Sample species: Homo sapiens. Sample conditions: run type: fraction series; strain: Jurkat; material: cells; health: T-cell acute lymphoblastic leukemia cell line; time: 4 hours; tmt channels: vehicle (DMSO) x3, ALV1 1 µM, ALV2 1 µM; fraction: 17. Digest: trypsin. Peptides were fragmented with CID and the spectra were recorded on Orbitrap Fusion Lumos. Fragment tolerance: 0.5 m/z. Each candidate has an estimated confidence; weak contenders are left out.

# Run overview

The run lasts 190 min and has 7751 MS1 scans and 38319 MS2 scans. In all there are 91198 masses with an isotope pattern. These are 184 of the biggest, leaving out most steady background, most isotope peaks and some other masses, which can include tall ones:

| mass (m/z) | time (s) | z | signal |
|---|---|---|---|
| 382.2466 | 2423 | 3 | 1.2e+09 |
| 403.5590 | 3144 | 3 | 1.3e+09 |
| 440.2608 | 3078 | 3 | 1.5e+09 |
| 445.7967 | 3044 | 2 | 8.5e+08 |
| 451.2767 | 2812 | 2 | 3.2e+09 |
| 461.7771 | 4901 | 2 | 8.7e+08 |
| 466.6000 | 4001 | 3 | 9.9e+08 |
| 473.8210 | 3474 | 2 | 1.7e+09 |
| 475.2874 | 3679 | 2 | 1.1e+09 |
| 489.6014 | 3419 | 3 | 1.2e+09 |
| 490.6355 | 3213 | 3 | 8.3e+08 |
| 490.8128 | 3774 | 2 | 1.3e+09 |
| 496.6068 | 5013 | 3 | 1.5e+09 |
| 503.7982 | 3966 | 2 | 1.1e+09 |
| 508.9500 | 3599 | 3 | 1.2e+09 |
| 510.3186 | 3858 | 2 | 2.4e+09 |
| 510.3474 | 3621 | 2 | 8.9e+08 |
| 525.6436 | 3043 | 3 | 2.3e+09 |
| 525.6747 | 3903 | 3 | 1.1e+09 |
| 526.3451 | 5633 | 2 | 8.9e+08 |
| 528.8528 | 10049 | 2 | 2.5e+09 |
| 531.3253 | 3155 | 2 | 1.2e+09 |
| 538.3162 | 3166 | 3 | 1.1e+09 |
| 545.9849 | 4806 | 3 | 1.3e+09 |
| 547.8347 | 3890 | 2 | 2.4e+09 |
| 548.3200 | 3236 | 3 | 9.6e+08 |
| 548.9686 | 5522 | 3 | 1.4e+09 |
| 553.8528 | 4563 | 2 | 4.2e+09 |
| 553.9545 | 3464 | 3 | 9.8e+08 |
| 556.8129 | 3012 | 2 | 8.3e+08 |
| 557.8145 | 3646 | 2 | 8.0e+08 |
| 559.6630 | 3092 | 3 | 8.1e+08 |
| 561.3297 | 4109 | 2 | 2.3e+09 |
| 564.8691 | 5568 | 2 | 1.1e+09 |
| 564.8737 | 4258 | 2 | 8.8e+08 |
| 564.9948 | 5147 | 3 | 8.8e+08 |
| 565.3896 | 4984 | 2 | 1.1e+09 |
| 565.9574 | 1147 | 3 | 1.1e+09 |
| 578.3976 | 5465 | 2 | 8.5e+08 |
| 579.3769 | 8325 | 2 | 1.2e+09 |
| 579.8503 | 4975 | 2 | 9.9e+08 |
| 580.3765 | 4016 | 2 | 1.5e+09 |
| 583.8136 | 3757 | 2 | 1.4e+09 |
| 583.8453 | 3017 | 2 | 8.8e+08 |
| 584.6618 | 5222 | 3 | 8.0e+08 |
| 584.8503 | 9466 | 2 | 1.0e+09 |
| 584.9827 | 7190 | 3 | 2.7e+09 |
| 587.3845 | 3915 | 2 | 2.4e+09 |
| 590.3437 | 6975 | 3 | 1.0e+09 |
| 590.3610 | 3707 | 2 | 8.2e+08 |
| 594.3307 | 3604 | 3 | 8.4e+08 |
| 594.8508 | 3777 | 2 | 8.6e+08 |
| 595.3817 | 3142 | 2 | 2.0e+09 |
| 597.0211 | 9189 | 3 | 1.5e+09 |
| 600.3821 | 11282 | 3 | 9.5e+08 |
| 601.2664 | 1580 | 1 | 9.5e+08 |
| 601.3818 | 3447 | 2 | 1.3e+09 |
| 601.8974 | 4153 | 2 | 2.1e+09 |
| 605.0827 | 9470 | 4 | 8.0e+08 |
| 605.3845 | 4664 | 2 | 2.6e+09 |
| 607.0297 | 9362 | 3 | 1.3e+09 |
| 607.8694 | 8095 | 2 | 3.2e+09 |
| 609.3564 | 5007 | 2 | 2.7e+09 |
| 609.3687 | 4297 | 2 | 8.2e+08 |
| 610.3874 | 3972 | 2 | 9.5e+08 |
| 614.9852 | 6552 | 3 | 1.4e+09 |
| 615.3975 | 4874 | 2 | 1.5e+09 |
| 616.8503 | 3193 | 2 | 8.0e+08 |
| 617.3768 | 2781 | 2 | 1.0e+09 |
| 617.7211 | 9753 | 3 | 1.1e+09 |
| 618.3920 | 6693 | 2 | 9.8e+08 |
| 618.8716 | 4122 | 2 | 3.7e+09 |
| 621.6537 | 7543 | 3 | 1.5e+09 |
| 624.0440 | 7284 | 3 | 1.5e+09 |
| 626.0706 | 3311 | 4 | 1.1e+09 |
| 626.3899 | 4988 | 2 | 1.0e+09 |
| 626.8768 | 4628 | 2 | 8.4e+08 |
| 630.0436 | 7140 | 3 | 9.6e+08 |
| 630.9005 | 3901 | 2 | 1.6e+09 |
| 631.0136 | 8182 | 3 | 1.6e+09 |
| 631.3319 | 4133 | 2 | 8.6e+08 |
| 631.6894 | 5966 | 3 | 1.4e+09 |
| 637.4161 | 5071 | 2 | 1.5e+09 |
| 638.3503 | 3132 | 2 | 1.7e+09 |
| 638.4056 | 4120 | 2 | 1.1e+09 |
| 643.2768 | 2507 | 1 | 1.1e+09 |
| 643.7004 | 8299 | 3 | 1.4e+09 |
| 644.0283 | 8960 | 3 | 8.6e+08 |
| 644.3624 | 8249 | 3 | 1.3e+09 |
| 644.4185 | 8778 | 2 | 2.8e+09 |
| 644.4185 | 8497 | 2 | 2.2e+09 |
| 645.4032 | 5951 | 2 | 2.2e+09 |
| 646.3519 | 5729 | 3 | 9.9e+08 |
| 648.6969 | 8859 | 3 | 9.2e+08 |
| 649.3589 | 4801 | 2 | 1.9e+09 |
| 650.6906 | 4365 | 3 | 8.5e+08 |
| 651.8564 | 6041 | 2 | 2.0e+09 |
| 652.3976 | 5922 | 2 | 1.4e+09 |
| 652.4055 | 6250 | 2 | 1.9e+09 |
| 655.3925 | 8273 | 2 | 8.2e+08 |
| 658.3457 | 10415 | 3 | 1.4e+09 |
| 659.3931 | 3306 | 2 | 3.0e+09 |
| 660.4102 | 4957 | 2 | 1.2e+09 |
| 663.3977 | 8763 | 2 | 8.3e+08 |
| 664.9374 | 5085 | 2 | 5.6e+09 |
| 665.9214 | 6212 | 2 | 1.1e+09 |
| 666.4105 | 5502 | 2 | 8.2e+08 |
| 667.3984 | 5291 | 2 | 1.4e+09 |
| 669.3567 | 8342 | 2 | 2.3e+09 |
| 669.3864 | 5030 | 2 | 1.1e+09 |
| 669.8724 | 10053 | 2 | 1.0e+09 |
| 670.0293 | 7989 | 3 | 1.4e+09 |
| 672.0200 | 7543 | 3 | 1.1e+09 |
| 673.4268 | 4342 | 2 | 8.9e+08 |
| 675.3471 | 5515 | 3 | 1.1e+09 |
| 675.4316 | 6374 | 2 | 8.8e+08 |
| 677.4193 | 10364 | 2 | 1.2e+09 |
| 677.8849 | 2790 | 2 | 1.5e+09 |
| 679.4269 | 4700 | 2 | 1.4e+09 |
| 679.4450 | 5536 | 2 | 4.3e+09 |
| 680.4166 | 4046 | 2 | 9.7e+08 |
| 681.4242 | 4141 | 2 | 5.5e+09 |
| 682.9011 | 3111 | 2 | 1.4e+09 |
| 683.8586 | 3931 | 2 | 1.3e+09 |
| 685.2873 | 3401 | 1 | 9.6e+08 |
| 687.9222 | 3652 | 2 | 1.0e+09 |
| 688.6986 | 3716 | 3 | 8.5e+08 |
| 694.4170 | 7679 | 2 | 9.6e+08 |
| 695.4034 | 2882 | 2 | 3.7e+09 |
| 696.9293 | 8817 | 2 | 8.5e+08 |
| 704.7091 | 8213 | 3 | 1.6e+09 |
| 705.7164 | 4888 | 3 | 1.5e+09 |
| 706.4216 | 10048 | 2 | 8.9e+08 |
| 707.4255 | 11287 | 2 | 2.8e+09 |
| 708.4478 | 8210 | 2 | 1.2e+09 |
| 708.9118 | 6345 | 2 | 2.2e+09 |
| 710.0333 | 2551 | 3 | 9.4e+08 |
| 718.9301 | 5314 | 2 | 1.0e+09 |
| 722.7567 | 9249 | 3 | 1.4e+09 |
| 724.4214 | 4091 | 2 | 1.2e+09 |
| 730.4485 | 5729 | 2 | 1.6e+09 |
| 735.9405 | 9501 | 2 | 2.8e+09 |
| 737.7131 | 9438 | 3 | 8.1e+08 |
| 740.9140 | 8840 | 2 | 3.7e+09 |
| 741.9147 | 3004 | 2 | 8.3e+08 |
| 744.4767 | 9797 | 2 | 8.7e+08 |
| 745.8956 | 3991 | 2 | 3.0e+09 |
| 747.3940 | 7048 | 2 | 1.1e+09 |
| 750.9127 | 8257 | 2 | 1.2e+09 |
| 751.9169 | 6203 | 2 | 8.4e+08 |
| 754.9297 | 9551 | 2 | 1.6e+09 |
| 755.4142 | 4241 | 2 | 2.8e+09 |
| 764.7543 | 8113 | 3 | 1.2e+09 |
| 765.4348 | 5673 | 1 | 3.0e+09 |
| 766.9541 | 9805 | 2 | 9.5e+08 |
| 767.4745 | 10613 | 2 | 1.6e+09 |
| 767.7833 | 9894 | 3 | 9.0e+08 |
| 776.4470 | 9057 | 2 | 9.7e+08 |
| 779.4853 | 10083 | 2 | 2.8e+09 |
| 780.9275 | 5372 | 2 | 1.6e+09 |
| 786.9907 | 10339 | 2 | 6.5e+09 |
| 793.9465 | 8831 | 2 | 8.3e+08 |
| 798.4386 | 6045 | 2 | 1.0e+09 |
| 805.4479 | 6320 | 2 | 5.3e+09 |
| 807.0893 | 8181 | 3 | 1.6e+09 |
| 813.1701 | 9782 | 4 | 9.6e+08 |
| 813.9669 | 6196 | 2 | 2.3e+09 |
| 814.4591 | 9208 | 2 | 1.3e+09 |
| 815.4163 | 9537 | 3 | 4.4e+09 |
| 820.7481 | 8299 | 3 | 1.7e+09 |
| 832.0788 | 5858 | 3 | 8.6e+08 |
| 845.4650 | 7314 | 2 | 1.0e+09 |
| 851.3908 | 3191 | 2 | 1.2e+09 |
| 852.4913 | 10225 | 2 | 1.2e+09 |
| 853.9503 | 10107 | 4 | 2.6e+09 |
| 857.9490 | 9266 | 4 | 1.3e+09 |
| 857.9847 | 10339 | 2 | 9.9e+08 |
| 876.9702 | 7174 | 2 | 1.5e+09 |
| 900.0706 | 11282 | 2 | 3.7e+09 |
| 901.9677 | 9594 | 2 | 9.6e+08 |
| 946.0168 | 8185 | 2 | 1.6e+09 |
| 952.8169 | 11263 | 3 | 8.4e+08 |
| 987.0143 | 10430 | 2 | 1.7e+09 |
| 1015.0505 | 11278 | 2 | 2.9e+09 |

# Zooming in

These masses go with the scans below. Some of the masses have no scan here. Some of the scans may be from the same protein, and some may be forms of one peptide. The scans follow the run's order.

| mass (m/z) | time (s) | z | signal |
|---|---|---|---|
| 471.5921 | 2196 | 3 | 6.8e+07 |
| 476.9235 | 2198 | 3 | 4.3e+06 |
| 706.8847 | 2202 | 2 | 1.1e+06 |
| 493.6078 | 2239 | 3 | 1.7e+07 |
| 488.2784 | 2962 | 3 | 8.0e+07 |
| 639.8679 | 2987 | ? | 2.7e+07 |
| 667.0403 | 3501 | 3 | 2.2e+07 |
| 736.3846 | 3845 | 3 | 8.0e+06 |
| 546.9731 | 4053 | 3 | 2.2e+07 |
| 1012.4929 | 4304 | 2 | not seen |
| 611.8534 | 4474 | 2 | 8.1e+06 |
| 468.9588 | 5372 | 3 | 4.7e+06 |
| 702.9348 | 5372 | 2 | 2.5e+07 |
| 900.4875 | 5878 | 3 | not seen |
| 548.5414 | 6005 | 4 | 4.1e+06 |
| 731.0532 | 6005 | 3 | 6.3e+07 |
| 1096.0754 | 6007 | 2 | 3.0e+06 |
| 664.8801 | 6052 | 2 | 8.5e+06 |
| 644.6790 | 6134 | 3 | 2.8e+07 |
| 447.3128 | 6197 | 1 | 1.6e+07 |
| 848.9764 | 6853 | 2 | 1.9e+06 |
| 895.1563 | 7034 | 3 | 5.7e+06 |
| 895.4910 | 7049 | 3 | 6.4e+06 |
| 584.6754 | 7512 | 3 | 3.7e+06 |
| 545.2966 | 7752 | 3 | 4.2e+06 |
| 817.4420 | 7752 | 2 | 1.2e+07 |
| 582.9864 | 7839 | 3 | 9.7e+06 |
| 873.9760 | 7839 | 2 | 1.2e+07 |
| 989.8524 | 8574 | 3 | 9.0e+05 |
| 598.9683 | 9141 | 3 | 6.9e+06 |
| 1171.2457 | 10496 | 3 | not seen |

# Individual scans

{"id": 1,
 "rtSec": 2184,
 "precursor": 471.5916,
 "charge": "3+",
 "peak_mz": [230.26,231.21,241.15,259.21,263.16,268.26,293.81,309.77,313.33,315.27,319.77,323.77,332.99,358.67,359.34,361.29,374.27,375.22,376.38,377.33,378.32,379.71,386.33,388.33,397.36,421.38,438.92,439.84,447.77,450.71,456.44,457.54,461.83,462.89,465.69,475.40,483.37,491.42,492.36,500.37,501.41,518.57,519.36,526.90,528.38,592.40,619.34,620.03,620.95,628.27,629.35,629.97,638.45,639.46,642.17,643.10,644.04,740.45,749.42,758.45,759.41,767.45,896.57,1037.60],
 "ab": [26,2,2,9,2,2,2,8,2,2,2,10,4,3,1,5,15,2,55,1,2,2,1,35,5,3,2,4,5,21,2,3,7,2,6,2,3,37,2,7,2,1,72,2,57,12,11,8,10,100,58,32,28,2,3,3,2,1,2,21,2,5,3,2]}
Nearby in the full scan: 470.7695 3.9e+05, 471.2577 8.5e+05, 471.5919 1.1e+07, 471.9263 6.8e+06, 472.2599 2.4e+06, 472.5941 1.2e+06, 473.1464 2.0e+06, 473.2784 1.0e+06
Call: (tmt)-MREEFDK(tmt) (confidence 99%)
From: Cleavage and polyadenylation specificity factor subunit 5 (NUDT21, O43809)
Matched peaks: 376.38 is y1 +K(tmt); 491.42 is y2 +D; 638.45 is y3 +F; 319.77 is y3(2+); 767.45 is y4 +E; 896.57 is y5 +E; 361.29 is b1 +(tmt)-M; 259.21 is b2(2+) +R; 323.77 is b3(2+) +E; 388.33 is b4(2+) +E; 461.83 is b5(2+) +F; 1037.60 is b6 +D; 519.36 is b6(2+); 500.37 is b2-17; 628.27 is b3-18; 758.45 is b4-17; 377.33 is y1 iso1; 492.36 is y2 iso1; 501.41 is b2-17 iso1; 639.46 is y3 iso1; 759.41 is b4-17 iso1

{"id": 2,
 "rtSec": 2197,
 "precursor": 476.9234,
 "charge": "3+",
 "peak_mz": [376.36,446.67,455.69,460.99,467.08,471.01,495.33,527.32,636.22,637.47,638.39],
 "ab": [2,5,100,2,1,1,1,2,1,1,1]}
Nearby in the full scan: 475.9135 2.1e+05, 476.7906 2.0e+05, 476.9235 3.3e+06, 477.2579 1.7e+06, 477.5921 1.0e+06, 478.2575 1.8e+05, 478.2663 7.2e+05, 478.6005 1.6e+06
Call: (tmt)-M(ox)REEFDK(tmt) (confidence 90%)
From: Cleavage and polyadenylation specificity factor subunit 5 (NUDT21, O43809)
Matched peaks: nothing assigned

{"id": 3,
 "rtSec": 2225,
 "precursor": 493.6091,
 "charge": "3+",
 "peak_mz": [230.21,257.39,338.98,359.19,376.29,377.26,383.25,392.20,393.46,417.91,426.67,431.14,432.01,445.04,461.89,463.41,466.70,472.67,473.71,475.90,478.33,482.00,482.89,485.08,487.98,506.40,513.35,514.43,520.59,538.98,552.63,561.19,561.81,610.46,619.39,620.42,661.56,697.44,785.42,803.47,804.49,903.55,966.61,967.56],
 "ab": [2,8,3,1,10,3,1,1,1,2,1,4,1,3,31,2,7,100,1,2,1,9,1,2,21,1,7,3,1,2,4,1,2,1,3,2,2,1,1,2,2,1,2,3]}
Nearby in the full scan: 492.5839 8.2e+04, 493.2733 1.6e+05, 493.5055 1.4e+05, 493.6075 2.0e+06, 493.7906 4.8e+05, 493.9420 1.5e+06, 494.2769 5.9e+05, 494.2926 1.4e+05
Call: (tmt)-EM(ox)LPSYHK(tmt) (confidence 99%)
From: Nucleoporin NUP188 (NUP188, Q5SRE5)
Matched peaks: 376.29 is y1 +K(tmt); 513.35 is y2 +H; 257.39 is y2(2+); 338.98 is y3(2+) +Y; 431.14 is y5(2+) +PS; 619.39 is b3 +(tmt)-EM(ox)L; 377.26 is y1 iso1; 514.43 is y2 iso1

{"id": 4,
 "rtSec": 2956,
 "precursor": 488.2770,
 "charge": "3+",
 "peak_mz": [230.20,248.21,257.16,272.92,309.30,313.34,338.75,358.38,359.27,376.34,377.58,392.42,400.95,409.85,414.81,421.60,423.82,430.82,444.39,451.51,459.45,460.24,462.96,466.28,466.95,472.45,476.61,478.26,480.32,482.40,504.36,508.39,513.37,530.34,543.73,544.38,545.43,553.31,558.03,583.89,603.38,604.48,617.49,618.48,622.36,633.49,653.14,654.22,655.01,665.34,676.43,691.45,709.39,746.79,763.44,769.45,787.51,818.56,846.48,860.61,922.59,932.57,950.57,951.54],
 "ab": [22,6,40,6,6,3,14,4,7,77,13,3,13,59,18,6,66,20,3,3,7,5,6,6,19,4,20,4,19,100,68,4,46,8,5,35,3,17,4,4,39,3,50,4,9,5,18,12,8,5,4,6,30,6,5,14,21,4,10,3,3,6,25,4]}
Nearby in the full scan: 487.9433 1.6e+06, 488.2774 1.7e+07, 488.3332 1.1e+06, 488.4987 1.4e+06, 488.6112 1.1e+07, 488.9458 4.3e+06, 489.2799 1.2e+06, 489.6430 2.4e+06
Relative to scan 3, this peptide measures about 16.00 Da lighter. Recurring here: scan 3's y1, y2, y2(2+), y3(2+) and y5(2+). Moved by the same mass: scan 3's b3 to 603.38.
Call: (tmt)-EMLPSYHK(tmt) (confidence 99%)
From: Nucleoporin NUP188 (NUP188, Q5SRE5)
Matched peaks: 376.34 is y1 +K(tmt); 513.37 is y2 +H; 257.16 is y2(2+); 676.43 is y3 +Y; 338.75 is y3(2+); 763.44 is y4 +S; 860.61 is y5 +P; 430.82 is y5(2+); 553.31 is y7(2+) +ML; 603.38 is b3 +(tmt)-EML; 787.51 is b5 +PS; 950.57 is b6 +Y; 544.38 is b7(2+) +H; 769.45 is b5-18; 932.57 is b6-18; 466.95 is b6-18(2+); 482.40 is p-18(3+); 604.48 is b3 iso1; 951.54 is b6 iso1

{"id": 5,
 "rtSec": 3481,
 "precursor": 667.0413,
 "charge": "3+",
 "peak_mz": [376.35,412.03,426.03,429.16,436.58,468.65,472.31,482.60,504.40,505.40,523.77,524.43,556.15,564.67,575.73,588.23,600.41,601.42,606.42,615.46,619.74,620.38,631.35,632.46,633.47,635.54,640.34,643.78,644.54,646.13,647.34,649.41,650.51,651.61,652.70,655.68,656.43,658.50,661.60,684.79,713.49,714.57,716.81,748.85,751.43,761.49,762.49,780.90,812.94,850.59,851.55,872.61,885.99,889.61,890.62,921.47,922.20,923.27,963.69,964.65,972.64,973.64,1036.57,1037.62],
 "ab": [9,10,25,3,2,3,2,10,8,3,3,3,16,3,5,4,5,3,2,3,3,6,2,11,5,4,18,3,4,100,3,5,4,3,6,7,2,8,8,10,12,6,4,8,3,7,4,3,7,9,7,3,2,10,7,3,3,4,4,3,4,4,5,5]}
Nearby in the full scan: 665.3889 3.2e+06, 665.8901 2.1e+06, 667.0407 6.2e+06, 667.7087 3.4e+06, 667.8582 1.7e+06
Call: (tmt)-LEQLHIM(ox)QEQQK(tmt) (confidence 99%)
From: SCY1-like protein 2 (SCYL2, Q6P3W7)
Matched peaks: 376.35 is y1 +K(tmt); 504.40 is y2 +Q; 632.46 is y3 +Q; 761.49 is y4 +E; 889.61 is y5 +Q; 1036.57 is y6 +M(ox); 472.31 is b2 +(tmt)-LE; 600.41 is b3 +Q; 713.49 is b4 +L; 850.59 is b5 +H; 426.03 is b5(2+); 963.69 is b6 +I; 482.60 is b6(2+); 556.15 is b7(2+) +M(ox); 684.79 is b9(2+) +QE; 615.46 is y3-17; 505.40 is y2 iso1; 633.47 is y3 iso1; 714.57 is b4 iso1; 762.49 is y4 iso1; 890.62 is y5 iso1; 964.65 is b6 iso1

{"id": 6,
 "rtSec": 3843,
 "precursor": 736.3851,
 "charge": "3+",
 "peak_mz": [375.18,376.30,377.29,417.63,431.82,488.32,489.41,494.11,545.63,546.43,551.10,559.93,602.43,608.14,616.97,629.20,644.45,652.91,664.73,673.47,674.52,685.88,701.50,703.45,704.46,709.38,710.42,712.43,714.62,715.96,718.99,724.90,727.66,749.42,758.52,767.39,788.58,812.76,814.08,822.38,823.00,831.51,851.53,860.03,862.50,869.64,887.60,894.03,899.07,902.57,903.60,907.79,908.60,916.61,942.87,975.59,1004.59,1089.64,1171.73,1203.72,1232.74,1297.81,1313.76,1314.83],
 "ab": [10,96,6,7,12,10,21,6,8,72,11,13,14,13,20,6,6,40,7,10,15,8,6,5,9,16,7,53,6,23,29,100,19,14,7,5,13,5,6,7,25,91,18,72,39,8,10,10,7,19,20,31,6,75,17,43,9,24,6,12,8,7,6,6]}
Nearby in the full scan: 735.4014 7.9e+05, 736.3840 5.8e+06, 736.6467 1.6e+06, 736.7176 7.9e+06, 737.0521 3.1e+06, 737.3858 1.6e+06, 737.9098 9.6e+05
Call: (tmt)-GGEM(ox)EILNNTDNQGIK(tmt) (confidence 99%)
From: Ras GTPase-activating-like protein IQGAP2 (IQGAP2, Q13576)
Matched peaks: 376.30 is y1 +K(tmt); 489.41 is y2 +I; 546.43 is y3 +G; 674.52 is y4 +Q; 788.58 is y5 +N; 903.60 is y6 +D; 1004.59 is y7 +T; 559.93 is y8(2+) +N; 1232.74 is y9 +N; 616.97 is y9(2+); 673.47 is y10(2+) +L; 749.42 is b5; 862.50 is b6 +I; 431.82 is b6(2+); 975.59 is b7 +L; 488.32 is b7(2+); 1089.64 is b8 +N; 545.63 is b8(2+); 1203.72 is b9 +N; 652.91 is b10(2+) +T; 767.39 is b12(2+) +DN; 831.51 is b13(2+) +Q; 860.03 is b14(2+) +G; 916.61 is b15(2+) +I; 551.10 is y8-18(2+); 608.14 is y9-18(2+); 701.50 is b11-18(2+); 758.52 is b12-18(2+); 822.38 is b13-18(2+); 907.79 is b15-18(2+); 602.43 is b9(2+) or b4-18; 377.29 is y1 iso1

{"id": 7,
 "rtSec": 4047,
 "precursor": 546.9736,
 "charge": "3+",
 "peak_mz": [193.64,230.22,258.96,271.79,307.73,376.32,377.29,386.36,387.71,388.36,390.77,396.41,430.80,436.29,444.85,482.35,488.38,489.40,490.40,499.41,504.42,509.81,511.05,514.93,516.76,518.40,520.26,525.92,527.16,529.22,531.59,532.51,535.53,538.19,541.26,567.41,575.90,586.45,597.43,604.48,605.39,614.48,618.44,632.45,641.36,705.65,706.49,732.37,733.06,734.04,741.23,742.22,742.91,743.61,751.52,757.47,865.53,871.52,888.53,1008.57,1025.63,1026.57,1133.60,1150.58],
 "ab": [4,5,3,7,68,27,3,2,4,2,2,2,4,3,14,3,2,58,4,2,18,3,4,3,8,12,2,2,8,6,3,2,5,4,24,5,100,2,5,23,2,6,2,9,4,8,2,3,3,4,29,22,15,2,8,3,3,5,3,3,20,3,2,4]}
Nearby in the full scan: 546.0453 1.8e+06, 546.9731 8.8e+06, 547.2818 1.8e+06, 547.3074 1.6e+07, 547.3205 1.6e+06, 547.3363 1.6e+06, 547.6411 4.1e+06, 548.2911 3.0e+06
Call: (tmt)-RLDC(cam)NFDIK(tmt) (confidence 99%)
From: E3 ubiquitin-protein ligase RNF13 (RNF13, O43567)
Matched peaks: 376.32 is y1 +K(tmt); 489.40 is y2 +I; 604.48 is y3 +D; 751.52 is y4 +F; 865.53 is y5 +N; 1025.63 is y6 +C(cam); 386.36 is b1 +(tmt)-R; 499.41 is b2 +L; 614.48 is b3 +D; 307.73 is b3(2+); 387.71 is b4(2+) +C(cam); 888.53 is b5 +N; 444.85 is b5(2+); 518.40 is b6(2+) +F; 1150.58 is b7 +D; 575.90 is b7(2+); 632.45 is b8(2+) +I; 1008.57 is y6-17; 504.42 is y6-18(2+); 482.35 is b2-17; 597.43 is b3-17; 757.47 is b4-17; 871.52 is b5-17; 541.26 is p-18(3+); 377.29 is y1 iso1; 490.40 is y2 iso1; 605.39 is y3 iso1; 1026.57 is y6 iso1

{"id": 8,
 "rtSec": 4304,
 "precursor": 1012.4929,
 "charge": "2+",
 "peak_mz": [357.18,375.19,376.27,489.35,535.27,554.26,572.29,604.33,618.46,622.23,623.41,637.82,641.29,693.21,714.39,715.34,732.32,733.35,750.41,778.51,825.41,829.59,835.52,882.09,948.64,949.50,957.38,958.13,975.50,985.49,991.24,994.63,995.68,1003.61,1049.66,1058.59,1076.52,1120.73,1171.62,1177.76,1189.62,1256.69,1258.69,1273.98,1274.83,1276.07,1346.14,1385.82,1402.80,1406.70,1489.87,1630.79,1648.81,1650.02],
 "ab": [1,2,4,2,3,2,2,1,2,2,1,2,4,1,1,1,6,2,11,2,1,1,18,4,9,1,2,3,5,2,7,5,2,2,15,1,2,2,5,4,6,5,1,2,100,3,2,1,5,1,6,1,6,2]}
Call: C(cam)TLC(cam)SQPGATIGC(cam)EIK(tmt) (confidence 99%)
From: PHD finger protein 6 (PHF6, Q8IWS0)
Matched peaks: 376.27 is y1 +K(tmt); 489.35 is y2 +I; 618.46 is y3 +E; 778.51 is y4 +C(cam); 835.52 is y5 +G; 948.64 is y6 +I; 1049.66 is y7 +T; 1120.73 is y8 +A; 1177.76 is y9 +G; 1274.83 is y10 +P; 1402.80 is y11 +Q; 1489.87 is y12 +S; 882.09 is y14(2+) +LC(cam); 535.27 is b4; 750.41 is b6 +SQ; 975.50 is b9 +PGA; 1076.52 is b10 +T; 1189.62 is b11 +I; 1406.70 is b13 +GC(cam); 1648.81 is b15 +EI; 1256.69 is y10-18; 604.33 is b5-18; 732.32 is b6-18; 1171.62 is b11-18; 1630.79 is b15-18; 1003.61 is p-18(2+); 949.50 is y6 iso1

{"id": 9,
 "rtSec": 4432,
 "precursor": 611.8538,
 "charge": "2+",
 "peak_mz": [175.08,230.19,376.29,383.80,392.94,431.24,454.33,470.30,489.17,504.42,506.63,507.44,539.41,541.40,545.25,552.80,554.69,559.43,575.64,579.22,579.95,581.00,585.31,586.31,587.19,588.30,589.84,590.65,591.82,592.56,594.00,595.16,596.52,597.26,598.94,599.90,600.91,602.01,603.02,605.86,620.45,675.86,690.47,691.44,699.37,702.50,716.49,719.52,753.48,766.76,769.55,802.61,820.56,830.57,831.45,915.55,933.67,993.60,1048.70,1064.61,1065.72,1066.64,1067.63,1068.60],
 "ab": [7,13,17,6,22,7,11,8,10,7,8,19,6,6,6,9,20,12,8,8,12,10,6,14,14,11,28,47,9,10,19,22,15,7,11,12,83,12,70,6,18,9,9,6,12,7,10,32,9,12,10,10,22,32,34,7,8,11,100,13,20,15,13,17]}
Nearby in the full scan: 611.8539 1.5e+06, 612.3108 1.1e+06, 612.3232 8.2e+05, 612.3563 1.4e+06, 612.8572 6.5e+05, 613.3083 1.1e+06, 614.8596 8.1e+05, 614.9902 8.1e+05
Call: (tmt)-YNIVTLDR (confidence 99%)
From: Mediator of RNA polymerase II transcription subunit 23 (MED23, Q9ULK4)
Matched peaks: 175.08 is y1 +R; 504.42 is y4 +TLD; 716.49 is y6 +IV; 830.57 is y7 +N; 507.44 is b2 +(tmt)-YN; 620.45 is b3 +I; 719.52 is b4 +V; 820.56 is b5 +T; 933.67 is b6 +L; 1048.70 is b7 +D; 585.31 is y5-18; 702.50 is b4-17; 802.61 is b5-18; 915.55 is b6-18; 592.56 is a3; 603.02 is p-18(2+)

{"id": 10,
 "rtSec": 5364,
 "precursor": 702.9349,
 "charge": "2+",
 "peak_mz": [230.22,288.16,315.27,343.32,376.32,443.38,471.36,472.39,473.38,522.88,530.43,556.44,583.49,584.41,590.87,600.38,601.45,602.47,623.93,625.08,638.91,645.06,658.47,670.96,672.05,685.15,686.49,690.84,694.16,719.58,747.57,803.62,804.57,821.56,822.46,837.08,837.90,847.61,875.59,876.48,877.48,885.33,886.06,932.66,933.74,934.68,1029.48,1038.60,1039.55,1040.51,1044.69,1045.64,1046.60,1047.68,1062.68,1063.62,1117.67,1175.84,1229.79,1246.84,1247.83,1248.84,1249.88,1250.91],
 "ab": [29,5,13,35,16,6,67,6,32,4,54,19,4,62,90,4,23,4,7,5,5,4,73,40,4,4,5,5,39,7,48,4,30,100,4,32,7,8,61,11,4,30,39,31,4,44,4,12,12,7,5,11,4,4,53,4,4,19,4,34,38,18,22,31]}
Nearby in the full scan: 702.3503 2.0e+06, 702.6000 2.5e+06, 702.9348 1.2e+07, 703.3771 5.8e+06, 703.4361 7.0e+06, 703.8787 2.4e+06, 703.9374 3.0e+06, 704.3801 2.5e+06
Call: (tmt)-LQIYGAGPK(tmt) (confidence 99%)
From: Lysine-specific demethylase 5C (KDM5C, P41229)
Matched peaks: 376.32 is y1 +K(tmt); 473.38 is y2 +P; 530.43 is y3 +G; 601.45 is y4 +A; 658.47 is y5 +G; 821.56 is y6 +Y; 934.68 is y7 +I; 1062.68 is y8 +Q; 343.32 is b1 +(tmt)-L; 471.36 is b2 +Q; 584.41 is b3 +I; 747.57 is b4 +Y; 804.57 is b5 +G; 875.59 is b6 +A; 932.66 is b7 +G; 583.49 is y4-18; 803.62 is y6-18; 1044.69 is y8-18; 1045.64 is y8-17; 315.27 is a1; 443.38 is a2; 556.44 is a3; 719.58 is a4; 847.61 is a6; 694.16 is p-18(2+); 472.39 is b2 iso1; 602.47 is y4 iso1; 822.46 is y6 iso1; 876.48 is b6 iso1; 933.74 is b7 iso1; 1046.60 is y8-17 iso1; 1063.62 is y8 iso1

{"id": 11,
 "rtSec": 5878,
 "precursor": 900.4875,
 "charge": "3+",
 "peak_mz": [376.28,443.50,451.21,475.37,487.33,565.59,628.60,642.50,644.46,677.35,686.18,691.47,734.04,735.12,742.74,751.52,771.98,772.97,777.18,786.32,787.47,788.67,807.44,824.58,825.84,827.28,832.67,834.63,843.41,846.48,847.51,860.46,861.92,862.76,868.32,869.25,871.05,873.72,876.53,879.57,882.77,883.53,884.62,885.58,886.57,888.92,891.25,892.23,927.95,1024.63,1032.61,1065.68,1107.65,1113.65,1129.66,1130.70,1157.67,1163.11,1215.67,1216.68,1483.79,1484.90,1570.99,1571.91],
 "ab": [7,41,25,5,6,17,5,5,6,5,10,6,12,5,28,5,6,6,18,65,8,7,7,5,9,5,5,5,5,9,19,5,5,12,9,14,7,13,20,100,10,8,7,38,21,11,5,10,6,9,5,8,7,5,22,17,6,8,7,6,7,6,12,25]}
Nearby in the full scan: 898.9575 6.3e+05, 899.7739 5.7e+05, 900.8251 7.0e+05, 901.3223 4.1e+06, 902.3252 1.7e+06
Call: (tmt)-YRPEAPGPSVSLSPM(ox)PPSEVK(tmt) (confidence 99%)
From: Sodium channel modifier 1 (SCNM1, Q9BWG6)
Matched peaks: 376.28 is y1 +K(tmt); 475.37 is y2 +V; 691.47 is y4 +SE; 885.58 is y6 +PP; 443.50 is y6(2+); 1032.61 is y7 +M(ox); 1129.66 is y8 +P; 565.59 is y8(2+); 846.48 is b5; 642.50 is b10(2+); 686.18 is b11(2+) +S; 1483.79 is b12 +L; 742.74 is b12(2+); 1570.99 is b13 +S; 786.32 is b13(2+); 834.63 is b14(2+) +P; 777.18 is b13-18(2+); 825.84 is b14-18(2+) or b14-17(2+); 886.57 is y6 iso1; 1130.70 is y8 iso1; 1484.90 is b12 iso1

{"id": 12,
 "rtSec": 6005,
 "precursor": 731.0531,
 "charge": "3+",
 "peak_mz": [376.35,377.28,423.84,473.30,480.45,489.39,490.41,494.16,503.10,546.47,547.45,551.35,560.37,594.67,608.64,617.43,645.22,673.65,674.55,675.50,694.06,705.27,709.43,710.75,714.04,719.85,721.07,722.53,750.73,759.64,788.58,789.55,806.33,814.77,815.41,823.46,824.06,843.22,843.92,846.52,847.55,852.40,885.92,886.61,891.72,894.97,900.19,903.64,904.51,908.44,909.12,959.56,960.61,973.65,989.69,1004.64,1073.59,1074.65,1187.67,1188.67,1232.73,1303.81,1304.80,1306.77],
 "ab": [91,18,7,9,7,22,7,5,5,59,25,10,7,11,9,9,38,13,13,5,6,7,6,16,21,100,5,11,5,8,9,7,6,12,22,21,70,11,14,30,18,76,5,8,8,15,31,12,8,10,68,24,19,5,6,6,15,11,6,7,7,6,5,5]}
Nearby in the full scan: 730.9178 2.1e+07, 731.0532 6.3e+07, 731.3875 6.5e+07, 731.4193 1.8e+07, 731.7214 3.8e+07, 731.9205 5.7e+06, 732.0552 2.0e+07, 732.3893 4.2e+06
Against scan 6, the neutral mass is about 16.00 Da lighter. The peaks in common include scan 6's y2, y3, y4, y5, y6, y7, y9 and y10(2+). Moved by the same mass, divided by the ion's charge: scan 6's b6 to 846.52, b7 to 959.56, b8 to 1073.59, b9 to 1187.67, b10(2+) to 645.22.
Call: (tmt)-GGEMEILNNTDNQGIK(tmt) (confidence 99%)
From: Ras GTPase-activating-like protein IQGAP2 (IQGAP2, Q13576)
Matched peaks: 376.35 is y1 +K(tmt); 489.39 is y2 +I; 546.47 is y3 +G; 674.55 is y4 +Q; 788.58 is y5 +N; 903.64 is y6 +D; 1004.64 is y7 +T; 1232.73 is y9 +NN; 673.65 is y10(2+) +L; 473.30 is b3 +(tmt)-GGE; 846.52 is b6 +MEI; 959.56 is b7 +L; 1073.59 is b8 +N; 1187.67 is b9 +N; 594.67 is b9(2+); 645.22 is b10(2+) +T; 759.64 is b12(2+) +DN; 823.46 is b13(2+) +Q; 908.44 is b15(2+) +GI; 886.61 is y6-17; 843.22 is b14-18(2+); 377.28 is y1 iso1; 490.41 is y2 iso1; 547.45 is y3 iso1; 675.50 is y4 iso1; 847.55 is b6 iso1; 904.51 is y6 iso1; 1074.65 is b8 iso1

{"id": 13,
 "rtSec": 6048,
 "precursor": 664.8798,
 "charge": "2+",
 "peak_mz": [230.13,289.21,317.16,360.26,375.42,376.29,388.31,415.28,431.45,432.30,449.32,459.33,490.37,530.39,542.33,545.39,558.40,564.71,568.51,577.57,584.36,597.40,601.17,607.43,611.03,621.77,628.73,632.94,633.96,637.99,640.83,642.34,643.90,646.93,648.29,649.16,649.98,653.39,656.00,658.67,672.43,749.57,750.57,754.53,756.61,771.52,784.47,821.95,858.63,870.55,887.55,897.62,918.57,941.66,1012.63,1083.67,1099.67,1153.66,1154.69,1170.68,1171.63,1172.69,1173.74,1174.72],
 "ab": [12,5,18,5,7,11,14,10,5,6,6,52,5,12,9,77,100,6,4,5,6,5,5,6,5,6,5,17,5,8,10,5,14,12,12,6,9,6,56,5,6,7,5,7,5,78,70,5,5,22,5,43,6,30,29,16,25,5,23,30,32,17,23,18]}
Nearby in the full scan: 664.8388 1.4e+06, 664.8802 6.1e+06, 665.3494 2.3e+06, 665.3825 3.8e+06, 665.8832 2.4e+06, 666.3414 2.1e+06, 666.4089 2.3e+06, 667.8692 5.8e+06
Call: (tmt)-SAAVPELWAR (confidence 99%)
From: DENN domain-containing protein 4B (DENND4B, O75064)
Matched peaks: 432.30 is y3 +WAR; 545.39 is y4 +L; 771.52 is y6 +PE; 870.55 is y7 +V; 941.66 is y8 +A; 1012.63 is y9 +A; 317.16 is b1 +(tmt)-S; 388.31 is b2 +A; 459.33 is b3 +A; 558.40 is b4 +V; 784.47 is b6 +PE; 897.62 is b7 +L; 1083.67 is b8 +W; 1154.69 is b9 +A; 415.28 is y3-17; 754.53 is y6-17; 289.21 is a1; 360.26 is a2; 431.45 is a3; 530.39 is a4; 756.61 is a6; 656.00 is p-18(2+)

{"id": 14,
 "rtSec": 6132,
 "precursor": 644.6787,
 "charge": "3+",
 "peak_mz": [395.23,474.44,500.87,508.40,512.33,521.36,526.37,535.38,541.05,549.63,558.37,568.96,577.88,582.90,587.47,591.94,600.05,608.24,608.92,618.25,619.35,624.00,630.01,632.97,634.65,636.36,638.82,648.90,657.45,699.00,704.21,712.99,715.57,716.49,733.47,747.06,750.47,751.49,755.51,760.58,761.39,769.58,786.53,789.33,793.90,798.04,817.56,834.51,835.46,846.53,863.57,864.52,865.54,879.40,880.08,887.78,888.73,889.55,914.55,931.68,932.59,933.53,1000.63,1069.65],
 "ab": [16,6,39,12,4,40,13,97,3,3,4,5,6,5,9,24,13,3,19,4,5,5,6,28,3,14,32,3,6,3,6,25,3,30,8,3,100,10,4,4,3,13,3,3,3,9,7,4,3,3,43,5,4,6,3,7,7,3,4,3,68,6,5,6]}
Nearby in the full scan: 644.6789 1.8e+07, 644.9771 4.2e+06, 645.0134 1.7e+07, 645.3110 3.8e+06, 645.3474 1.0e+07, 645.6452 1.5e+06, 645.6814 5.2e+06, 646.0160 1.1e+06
Call: (tmt)-MLLETDHINQIGYR (confidence 99%)
From: Mediator of RNA polymerase II transcription subunit 23 (MED23, Q9ULK4)
Matched peaks: 395.23 is y3 +GYR; 508.40 is y4 +I; 636.36 is y5 +Q; 750.47 is y6 +N; 863.57 is y7 +I; 1000.63 is y8 +H; 500.87 is y8(2+); 558.37 is y9(2+) +D; 608.92 is y10(2+) +T; 786.53 is y13(2+) +LLE; 474.44 is b2 +(tmt)-ML; 587.47 is b3 +L; 716.49 is b4 +E; 817.56 is b5 +T; 932.59 is b6 +D; 1069.65 is b7 +H; 535.38 is b7(2+); 591.94 is b8(2+) +I; 648.90 is b9(2+) +N; 712.99 is b10(2+) +Q; 769.58 is b11(2+) +I; 798.04 is b12(2+) +G; 619.35 is y5-17; 733.47 is y6-17; 600.05 is y10-18(2+); 914.55 is b6-18; 526.37 is b7-18(2+); 638.82 is p-18(3+); 751.49 is y6 iso1; 864.52 is y7 iso1; 933.53 is b6 iso1

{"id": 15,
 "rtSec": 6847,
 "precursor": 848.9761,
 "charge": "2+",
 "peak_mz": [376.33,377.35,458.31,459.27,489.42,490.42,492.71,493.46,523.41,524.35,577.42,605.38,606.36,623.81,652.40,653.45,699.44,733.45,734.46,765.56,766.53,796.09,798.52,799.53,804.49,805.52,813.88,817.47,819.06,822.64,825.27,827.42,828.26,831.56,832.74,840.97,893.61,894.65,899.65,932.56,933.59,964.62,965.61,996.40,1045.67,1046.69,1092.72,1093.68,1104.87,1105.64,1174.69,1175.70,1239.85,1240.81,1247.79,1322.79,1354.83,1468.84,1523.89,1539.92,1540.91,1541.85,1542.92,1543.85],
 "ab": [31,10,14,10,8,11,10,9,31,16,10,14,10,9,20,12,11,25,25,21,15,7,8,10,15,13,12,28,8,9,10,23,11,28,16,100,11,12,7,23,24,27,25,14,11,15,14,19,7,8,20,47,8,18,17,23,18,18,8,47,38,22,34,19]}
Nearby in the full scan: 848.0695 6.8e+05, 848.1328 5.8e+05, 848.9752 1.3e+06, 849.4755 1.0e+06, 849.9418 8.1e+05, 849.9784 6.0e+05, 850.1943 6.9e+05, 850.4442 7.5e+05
Call: (tmt)-NNFQAQLEFK(tmt) (confidence 99%)
From: Oxysterol-binding protein-related protein 5 (OSBPL5, Q9H0X9)
Matched peaks: 376.33 is y1 +K(tmt); 523.41 is y2 +F; 652.40 is y3 +E; 765.56 is y4 +L; 893.61 is y5 +Q; 964.62 is y6 +A; 1092.72 is y7 +Q; 1239.85 is y8 +F; 458.31 is b2 +(tmt)-NN; 605.38 is b3 +F; 733.45 is b4 +Q; 804.49 is b5 +A; 932.56 is b6 +Q; 1045.67 is b7 +L; 1174.69 is b8 +E; 577.42 is a3; 377.35 is y1 iso1

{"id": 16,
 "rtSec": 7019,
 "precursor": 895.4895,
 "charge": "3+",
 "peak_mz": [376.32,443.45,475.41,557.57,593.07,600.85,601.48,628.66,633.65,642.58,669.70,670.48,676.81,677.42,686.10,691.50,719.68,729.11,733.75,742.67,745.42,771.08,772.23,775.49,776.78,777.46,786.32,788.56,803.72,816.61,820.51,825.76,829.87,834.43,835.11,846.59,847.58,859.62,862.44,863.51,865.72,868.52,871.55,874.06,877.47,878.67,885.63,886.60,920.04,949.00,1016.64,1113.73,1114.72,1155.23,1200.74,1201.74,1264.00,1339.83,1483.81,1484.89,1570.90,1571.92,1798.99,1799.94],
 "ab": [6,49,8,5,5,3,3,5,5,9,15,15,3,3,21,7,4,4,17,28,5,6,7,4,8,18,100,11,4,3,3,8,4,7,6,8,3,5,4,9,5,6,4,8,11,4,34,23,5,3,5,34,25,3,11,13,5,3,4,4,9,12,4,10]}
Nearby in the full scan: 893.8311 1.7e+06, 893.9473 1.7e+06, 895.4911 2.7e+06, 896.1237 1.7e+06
Call: (tmt)-YRPEAPGPSVSLSPMPPSEVK(tmt) picked at isotope +1 (confidence 99%)
From: Sodium channel modifier 1 (SCNM1, Q9BWG6)
Matched peaks: 376.32 is y1 +K(tmt); 475.41 is y2 +V; 691.50 is y4 +SE; 788.56 is y5 +P; 885.63 is y6 +P; 443.45 is y6(2+); 1016.64 is y7 +M; 1113.73 is y8 +P; 557.57 is y8(2+); 1200.74 is y9 +S; 600.85 is y9(2+); 775.49 is b4; 846.59 is b5 +A; 593.07 is b9(2+); 642.58 is b10(2+) +V; 686.10 is b11(2+) +S; 1483.81 is b12 +L; 742.67 is b12(2+); 1570.90 is b13 +S; 786.32 is b13(2+); 1798.99 is b15 +PM; 868.52 is y6-17; 733.75 is b12-18(2+); 847.58 is b5 iso1; 886.60 is y6 iso1; 1114.72 is y8 iso1; 1484.89 is b12 iso1

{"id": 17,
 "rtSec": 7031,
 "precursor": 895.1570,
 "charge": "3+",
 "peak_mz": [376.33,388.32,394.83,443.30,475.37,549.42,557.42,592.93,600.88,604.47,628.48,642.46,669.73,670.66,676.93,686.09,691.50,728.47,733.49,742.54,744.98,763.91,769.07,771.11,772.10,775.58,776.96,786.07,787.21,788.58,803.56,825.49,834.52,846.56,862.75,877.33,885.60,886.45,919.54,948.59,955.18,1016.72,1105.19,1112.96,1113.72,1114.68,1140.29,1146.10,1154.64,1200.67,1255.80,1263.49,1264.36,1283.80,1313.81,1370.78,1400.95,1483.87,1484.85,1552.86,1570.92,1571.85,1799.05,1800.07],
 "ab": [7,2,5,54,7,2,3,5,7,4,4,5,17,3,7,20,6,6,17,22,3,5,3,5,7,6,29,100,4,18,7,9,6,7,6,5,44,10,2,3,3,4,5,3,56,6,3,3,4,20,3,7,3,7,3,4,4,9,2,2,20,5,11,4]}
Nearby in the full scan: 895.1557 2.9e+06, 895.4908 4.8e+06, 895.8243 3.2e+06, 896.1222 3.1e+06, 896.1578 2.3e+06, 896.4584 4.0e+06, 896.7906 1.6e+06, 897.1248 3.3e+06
Relative to scan 11, the neutral mass is about 15.99 Da lighter. The peaks in common include that scan's b13, b13(2+), b14(2+), y1, y2, y4, y6 and y6(2+). Shifted by that mass, divided by the ion's charge: that scan's y7 to 1016.72, y8 to 1113.72, y8(2+) to 557.42.
Call: (tmt)-YRPEAPGPSVSLSPMPPSEVK(tmt) (confidence 99%)
From: Sodium channel modifier 1 (SCNM1, Q9BWG6)
Matched peaks: 376.33 is y1 +K(tmt); 475.37 is y2 +V; 604.47 is y3 +E; 691.50 is y4 +S; 788.58 is y5 +P; 394.83 is y5(2+); 885.60 is y6 +P; 443.30 is y6(2+); 1016.72 is y7 +M; 1113.72 is y8 +P; 557.42 is y8(2+); 1200.67 is y9 +S; 600.88 is y9(2+); 1313.81 is y10 +L; 1400.95 is y11 +S; 919.54 is y16(2+); 955.18 is y17(2+) +A; 549.42 is b2 +(tmt)-YR; 775.58 is b4 +PE; 388.32 is b4(2+); 846.56 is b5 +A; 592.93 is b9(2+); 1283.80 is b10 +V; 642.46 is b10(2+); 1370.78 is b11 +S; 686.09 is b11(2+); 1483.87 is b12 +L; 742.54 is b12(2+); 1570.92 is b13 +S; 786.07 is b13(2+); 834.52 is b14(2+) +P; 1799.05 is b15 +M; 948.59 is b16(2+) +P; 1105.19 is b19(2+) +PSE; 1154.64 is b20(2+) +V; 628.48 is b3-18; 676.93 is b11-18(2+); 733.49 is b12-18(2+); 1552.86 is b13-18; 776.96 is b13-18(2+); 825.49 is b14-18(2+); 886.45 is y6 iso1; 1114.68 is y8 iso1; 1484.85 is b12 iso1; 1571.85 is b13 iso1; 1800.07 is b15 iso1

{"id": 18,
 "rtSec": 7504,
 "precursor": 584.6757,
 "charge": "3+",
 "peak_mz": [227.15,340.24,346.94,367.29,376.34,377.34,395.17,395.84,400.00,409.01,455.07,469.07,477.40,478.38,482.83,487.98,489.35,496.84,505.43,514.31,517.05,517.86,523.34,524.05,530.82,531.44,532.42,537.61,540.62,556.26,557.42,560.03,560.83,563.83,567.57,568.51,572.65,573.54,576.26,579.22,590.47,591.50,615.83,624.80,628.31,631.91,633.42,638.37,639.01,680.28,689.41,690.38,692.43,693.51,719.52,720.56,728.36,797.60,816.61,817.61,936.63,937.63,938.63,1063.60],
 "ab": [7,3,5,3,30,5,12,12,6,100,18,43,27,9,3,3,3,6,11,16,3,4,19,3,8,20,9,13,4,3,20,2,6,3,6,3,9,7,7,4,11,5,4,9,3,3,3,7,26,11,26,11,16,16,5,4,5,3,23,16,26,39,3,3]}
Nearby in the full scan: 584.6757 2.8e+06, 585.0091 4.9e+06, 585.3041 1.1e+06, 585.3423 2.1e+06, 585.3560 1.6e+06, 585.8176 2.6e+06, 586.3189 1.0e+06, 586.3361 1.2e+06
Call: (tmt)-HPDLPFPEITK(tmt) (confidence 99%)
From: SWI/SNF-related matrix-associated actin-dependent regulator of chromatin subfamily E member 1-related (HMG20B, Q9P0W2)
Matched peaks: 376.34 is y1 +K(tmt); 477.40 is y2 +T; 590.47 is y3 +I; 719.52 is y4 +E; 816.61 is y5 +P; 409.01 is y5(2+); 530.82 is y7(2+) +PF; 367.29 is b1 +(tmt)-H; 692.43 is b4 +PDL; 346.94 is b4(2+); 395.17 is b5(2+) +P; 936.63 is b6 +F; 469.07 is b6(2+); 638.37 is b9(2+) +PEI; 377.34 is y1 iso1; 478.38 is y2 iso1; 591.50 is y3 iso1

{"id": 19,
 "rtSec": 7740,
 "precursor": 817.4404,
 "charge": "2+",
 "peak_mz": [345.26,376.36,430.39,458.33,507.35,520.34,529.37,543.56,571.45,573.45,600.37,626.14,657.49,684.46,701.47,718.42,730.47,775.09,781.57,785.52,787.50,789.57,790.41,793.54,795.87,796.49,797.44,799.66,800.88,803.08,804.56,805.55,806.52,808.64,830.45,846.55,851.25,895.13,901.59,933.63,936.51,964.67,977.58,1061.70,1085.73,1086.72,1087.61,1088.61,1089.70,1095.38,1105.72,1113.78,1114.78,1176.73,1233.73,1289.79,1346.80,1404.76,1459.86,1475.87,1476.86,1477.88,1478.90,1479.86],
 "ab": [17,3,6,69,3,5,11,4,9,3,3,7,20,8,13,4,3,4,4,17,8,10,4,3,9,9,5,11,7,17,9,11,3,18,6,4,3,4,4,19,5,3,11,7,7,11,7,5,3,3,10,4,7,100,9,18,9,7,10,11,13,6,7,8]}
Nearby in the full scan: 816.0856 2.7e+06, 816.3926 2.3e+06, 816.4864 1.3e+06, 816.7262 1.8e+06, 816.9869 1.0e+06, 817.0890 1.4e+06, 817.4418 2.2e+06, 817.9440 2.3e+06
Call: (tmt)-DIAQFEQDGILR (confidence 99%)
From: Oxysterol-binding protein-related protein 5 (OSBPL5, Q9H0X9)
Matched peaks: 573.45 is y5; 701.47 is y6 +Q; 830.45 is y7 +E; 977.58 is y8 +F; 1105.72 is y9 +Q; 1176.73 is y10 +A; 1289.79 is y11 +I; 345.26 is b1 +(tmt)-D; 529.37 is b3 +IA; 657.49 is b4 +Q; 804.56 is b5 +F; 933.63 is b6 +E; 1061.70 is b7 +Q; 1233.73 is b9 +DG; 1346.80 is b10 +I; 1459.86 is b11 +L; 684.46 is y6-17; 787.50 is b5-17; 430.39 is a2; 458.33 is b2 or y4; 808.64 is p-18(2+)

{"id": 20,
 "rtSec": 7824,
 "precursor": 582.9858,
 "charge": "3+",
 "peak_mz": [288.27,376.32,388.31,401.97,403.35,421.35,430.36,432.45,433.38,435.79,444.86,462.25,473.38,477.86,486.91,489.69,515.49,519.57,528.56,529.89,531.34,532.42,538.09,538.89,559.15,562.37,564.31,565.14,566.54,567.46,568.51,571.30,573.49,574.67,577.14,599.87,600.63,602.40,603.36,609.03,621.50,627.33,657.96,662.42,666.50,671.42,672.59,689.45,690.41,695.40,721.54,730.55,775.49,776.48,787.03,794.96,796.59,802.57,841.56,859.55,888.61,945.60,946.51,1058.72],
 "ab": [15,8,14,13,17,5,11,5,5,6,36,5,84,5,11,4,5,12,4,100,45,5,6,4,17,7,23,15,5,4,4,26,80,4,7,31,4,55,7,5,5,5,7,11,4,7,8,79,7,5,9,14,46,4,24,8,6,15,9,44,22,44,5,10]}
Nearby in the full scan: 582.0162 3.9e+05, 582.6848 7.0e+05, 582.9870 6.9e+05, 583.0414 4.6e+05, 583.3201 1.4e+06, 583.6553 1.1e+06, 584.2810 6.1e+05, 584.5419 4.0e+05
Call: (tmt)-SDTELLGLSAQDLR (confidence 99%)
From: Lysine-specific demethylase 5C (KDM5C, P41229)
Matched peaks: 288.27 is y2 +LR; 403.35 is y3 +D; 531.34 is y4 +Q; 602.40 is y5 +A; 689.45 is y6 +S; 802.57 is y7 +L; 401.97 is y7(2+); 859.55 is y8 +G; 430.36 is y8(2+); 486.91 is y9(2+) +L; 432.45 is b2 +(tmt)-SD; 662.42 is b4 +TE; 775.49 is b5 +L; 388.31 is b5(2+); 888.61 is b6 +L; 444.86 is b6(2+); 945.60 is b7 +G; 473.38 is b7(2+); 1058.72 is b8 +L; 529.89 is b8(2+); 573.49 is b9(2+) +S; 609.03 is b10(2+) +A; 730.55 is b12(2+) +QD; 787.03 is b13(2+) +L; 671.42 is y6-18; 841.56 is y8-18; 564.31 is b9-18(2+); 599.87 is b10-18(2+); 721.54 is b12-18(2+); 532.42 is y4 iso1; 603.36 is y5 iso1; 690.41 is y6 iso1; 776.48 is b5 iso1; 946.51 is b7 iso1

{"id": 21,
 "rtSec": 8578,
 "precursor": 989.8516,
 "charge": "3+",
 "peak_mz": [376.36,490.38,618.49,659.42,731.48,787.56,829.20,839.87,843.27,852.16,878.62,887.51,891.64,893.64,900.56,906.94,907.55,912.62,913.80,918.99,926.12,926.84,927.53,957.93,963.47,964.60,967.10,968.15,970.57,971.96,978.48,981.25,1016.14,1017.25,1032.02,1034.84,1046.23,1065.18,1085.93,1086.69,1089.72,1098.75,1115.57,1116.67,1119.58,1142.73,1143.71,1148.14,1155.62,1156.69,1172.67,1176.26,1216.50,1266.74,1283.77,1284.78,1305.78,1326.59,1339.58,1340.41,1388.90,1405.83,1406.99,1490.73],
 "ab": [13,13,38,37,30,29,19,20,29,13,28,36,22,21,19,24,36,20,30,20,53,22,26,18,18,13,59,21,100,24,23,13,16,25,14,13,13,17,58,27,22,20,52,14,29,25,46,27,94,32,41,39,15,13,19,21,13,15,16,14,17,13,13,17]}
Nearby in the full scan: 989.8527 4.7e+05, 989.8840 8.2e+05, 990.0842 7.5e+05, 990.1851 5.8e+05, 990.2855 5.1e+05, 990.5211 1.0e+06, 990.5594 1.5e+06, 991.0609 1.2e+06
Call: (tmt)-SNLDLQLEYGQGHQGGYFLGANK(tmt) (confidence 99%)
From: Mitogen-activated protein kinase kinase kinase kinase 3 (MAP4K3, Q8IVH8)
Matched peaks: 376.36 is y1 +K(tmt); 490.38 is y2 +N; 618.49 is y4 +GA; 731.48 is y5 +L; 878.62 is y6 +F; 1155.62 is y9 +GGY; 1283.77 is y10 +Q; 913.80 is y15(2+); 978.48 is y16(2+) +E; 1034.84 is y17(2+) +L; 1326.59 is y22(2+); 659.42 is b4; 900.56 is b6 +LQ; 1142.73 is b8 +LE; 1305.78 is b9 +Y; 1490.73 is b11 +GQ; 843.27 is b13(2+) +GH; 906.94 is b14(2+) +Q; 1266.74 is y10-17; 1089.72 is y18-18(2+); 1098.75 is y8 or y18(2+); 1156.69 is y9 iso1

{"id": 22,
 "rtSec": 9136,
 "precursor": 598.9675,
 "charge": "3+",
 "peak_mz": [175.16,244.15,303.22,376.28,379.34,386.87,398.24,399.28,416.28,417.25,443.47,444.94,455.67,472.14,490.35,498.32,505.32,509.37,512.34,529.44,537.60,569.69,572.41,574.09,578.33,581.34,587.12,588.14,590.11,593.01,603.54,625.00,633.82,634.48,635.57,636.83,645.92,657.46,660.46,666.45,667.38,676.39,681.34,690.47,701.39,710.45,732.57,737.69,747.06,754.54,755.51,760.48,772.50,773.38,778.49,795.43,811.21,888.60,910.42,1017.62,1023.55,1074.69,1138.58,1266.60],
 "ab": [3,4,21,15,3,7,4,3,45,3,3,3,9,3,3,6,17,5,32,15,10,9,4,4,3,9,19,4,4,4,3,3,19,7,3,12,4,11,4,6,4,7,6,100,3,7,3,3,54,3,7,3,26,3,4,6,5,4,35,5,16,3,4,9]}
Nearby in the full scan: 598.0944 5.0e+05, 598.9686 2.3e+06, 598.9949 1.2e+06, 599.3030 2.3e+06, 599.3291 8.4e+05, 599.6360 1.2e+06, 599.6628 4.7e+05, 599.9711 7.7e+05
Call: (tmt)-FC(cam)EEDIDQILQR (confidence 99%)
From: Chromodomain-helicase-DNA-binding protein 6 (CHD6, Q8TD26)
Matched peaks: 175.16 is y1 +R; 303.22 is y2 +Q; 416.28 is y3 +L; 529.44 is y4 +I; 657.46 is y5 +Q; 772.50 is y6 +D; 386.87 is y6(2+); 443.47 is y7(2+) +I; 666.45 is b3 +(tmt)-FC(cam)E; 795.43 is b4 +E; 910.42 is b5 +D; 455.67 is b5(2+); 1023.55 is b6 +I; 512.34 is b6(2+); 1138.58 is b7 +D; 569.69 is b7(2+); 1266.60 is b8 +Q; 633.82 is b8(2+); 690.47 is b9(2+) +I; 747.06 is b10(2+) +L; 681.34 is b9-18(2+); 509.37 is a2; 417.25 is y3 iso1; 773.38 is y6 iso1

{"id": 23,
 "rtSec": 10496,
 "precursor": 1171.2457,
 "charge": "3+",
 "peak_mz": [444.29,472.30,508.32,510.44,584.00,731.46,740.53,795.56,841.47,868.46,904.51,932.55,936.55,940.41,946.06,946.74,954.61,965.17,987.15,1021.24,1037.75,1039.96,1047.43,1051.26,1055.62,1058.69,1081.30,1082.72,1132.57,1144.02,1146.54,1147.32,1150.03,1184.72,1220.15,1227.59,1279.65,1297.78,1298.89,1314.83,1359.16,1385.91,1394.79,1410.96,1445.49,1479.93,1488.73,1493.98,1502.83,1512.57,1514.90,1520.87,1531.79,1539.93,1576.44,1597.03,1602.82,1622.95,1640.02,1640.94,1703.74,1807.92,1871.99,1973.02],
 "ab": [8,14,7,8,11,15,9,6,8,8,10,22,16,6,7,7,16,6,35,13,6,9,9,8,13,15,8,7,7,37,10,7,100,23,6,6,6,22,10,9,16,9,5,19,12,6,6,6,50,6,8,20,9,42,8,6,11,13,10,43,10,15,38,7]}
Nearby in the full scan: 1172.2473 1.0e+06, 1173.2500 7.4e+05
Call: (tmt)-NQPGNTLTEILETPATAQQEVDHATDM(ox)VSR (confidence 99%)
From: Ras GTPase-activating-like protein IQGAP2 (IQGAP2, Q13576)
Matched peaks: 508.32 is y4; 795.56 is y7 +ATD; 932.55 is y8 +H; 1047.43 is y9 +D; 1146.54 is y10 +V; 1531.79 is y13 +QQE; 1602.82 is y14 +A; 1703.74 is y15 +T; 1871.99 is y17 +PA; 1973.02 is y18 +T; 987.15 is y18(2+); 1520.87 is y28(2+); 472.30 is b2 +(tmt)-NQ; 740.53 is b5 +PGN; 841.47 is b6 +T; 954.61 is b7 +L; 1055.62 is b8 +T; 1184.72 is b9 +E; 1297.78 is b10 +I; 1410.96 is b11 +L; 1539.93 is b12 +E; 1640.94 is b13 +T; 1359.16 is b23(2+); 1394.79 is b24(2+) +A; 1445.49 is b25(2+) +T; 1502.83 is b26(2+) +D; 1576.44 is b27(2+) +M(ox); 1220.15 is y22-18(2+); 1037.75 is b8-18; 1622.95 is b13-18; 946.74 is b16-18(2+); 1385.91 is b24-18(2+); 1493.98 is b26-18(2+); 444.29 is a2; 936.55 is y17(2+) or b7-18; 1298.89 is b10 iso1

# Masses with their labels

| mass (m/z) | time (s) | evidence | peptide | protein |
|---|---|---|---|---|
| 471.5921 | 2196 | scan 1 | (tmt)-MREEFDK(tmt) | NUDT21 |
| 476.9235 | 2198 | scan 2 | (tmt)-M(ox)REEFDK(tmt) | NUDT21 |
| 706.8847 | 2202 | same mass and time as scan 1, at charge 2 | (tmt)-MREEFDK(tmt) | NUDT21 |
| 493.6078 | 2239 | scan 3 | (tmt)-EM(ox)LPSYHK(tmt) | NUP188 |
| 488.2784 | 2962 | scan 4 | (tmt)-EMLPSYHK(tmt) | NUP188 |
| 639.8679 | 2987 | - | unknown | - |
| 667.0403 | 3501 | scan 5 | (tmt)-LEQLHIM(ox)QEQQK(tmt) | SCYL2 |
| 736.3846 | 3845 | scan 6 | (tmt)-GGEM(ox)EILNNTDNQGIK(tmt) | IQGAP2 |
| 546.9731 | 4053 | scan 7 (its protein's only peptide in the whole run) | (tmt)-RLDC(cam)NFDIK(tmt) | RNF13 (rests on one peptide) |
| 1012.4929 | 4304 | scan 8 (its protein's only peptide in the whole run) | C(cam)TLC(cam)SQPGATIGC(cam)EIK(tmt) | PHF6 (rests on one peptide) |
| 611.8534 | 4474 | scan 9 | (tmt)-YNIVTLDR | MED23 |
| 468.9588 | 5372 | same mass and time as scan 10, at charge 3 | (tmt)-LQIYGAGPK(tmt) | KDM5C |
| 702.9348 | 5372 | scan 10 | (tmt)-LQIYGAGPK(tmt) | KDM5C |
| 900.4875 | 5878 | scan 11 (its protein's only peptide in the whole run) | (tmt)-YRPEAPGPSVSLSPM(ox)PPSEVK(tmt) | SCNM1 (rests on one peptide) |
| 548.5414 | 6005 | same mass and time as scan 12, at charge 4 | (tmt)-GGEMEILNNTDNQGIK(tmt) | IQGAP2 |
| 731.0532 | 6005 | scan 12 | (tmt)-GGEMEILNNTDNQGIK(tmt) | IQGAP2 |
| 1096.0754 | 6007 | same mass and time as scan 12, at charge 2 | (tmt)-GGEMEILNNTDNQGIK(tmt) | IQGAP2 |
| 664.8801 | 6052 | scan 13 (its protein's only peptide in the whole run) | (tmt)-SAAVPELWAR | DENND4B (rests on one peptide) |
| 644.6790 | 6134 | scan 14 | (tmt)-MLLETDHINQIGYR | MED23 |
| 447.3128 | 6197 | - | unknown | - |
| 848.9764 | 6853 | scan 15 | (tmt)-NNFQAQLEFK(tmt) | OSBPL5 |
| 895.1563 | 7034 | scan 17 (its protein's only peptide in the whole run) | (tmt)-YRPEAPGPSVSLSPMPPSEVK(tmt) | SCNM1 (rests on one peptide) |
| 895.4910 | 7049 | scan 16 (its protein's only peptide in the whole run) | (tmt)-YRPEAPGPSVSLSPMPPSEVK(tmt) picked at isotope +1 | SCNM1 (rests on one peptide) |
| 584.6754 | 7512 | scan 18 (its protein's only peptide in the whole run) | (tmt)-HPDLPFPEITK(tmt) | HMG20B (rests on one peptide) |
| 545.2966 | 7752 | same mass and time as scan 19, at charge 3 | (tmt)-DIAQFEQDGILR | OSBPL5 |
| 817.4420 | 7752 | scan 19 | (tmt)-DIAQFEQDGILR | OSBPL5 |
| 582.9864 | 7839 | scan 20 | (tmt)-SDTELLGLSAQDLR | KDM5C |
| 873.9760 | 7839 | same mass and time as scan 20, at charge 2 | (tmt)-SDTELLGLSAQDLR | KDM5C |
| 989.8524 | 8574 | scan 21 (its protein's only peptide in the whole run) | (tmt)-SNLDLQLEYGQGHQGGYFLGANK(tmt) | MAP4K3 (rests on one peptide) |
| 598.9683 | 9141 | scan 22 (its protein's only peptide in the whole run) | (tmt)-FC(cam)EEDIDQILQR | CHD6 (rests on one peptide) |
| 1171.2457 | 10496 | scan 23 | (tmt)-NQPGNTLTEILETPATAQQEVDHATDM(ox)VSR | IQGAP2 |

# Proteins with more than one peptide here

- Scans 6, 12 and 23: 2 peptides of Ras GTPase-activating-like protein IQGAP2 (IQGAP2, Q13576). These scans cover residues 857-872 and 1313-1342 of its 1575 residues.
- Scans 9 and 14: 2 peptides of Mediator of RNA polymerase II transcription subunit 23 (MED23, Q9ULK4). These scans cover residues 796-809 and 857-864 of its 1368 residues.
- Scans 10 and 20: 2 peptides of Lysine-specific demethylase 5C (KDM5C, P41229). These scans cover residues 236-244 and 1128-1141 of its 1560 residues.
- Scans 15 and 19: 2 peptides of Oxysterol-binding protein-related protein 5 (OSBPL5, Q9H0X9). These scans cover residues 562-571 and 720-731 of its 879 residues.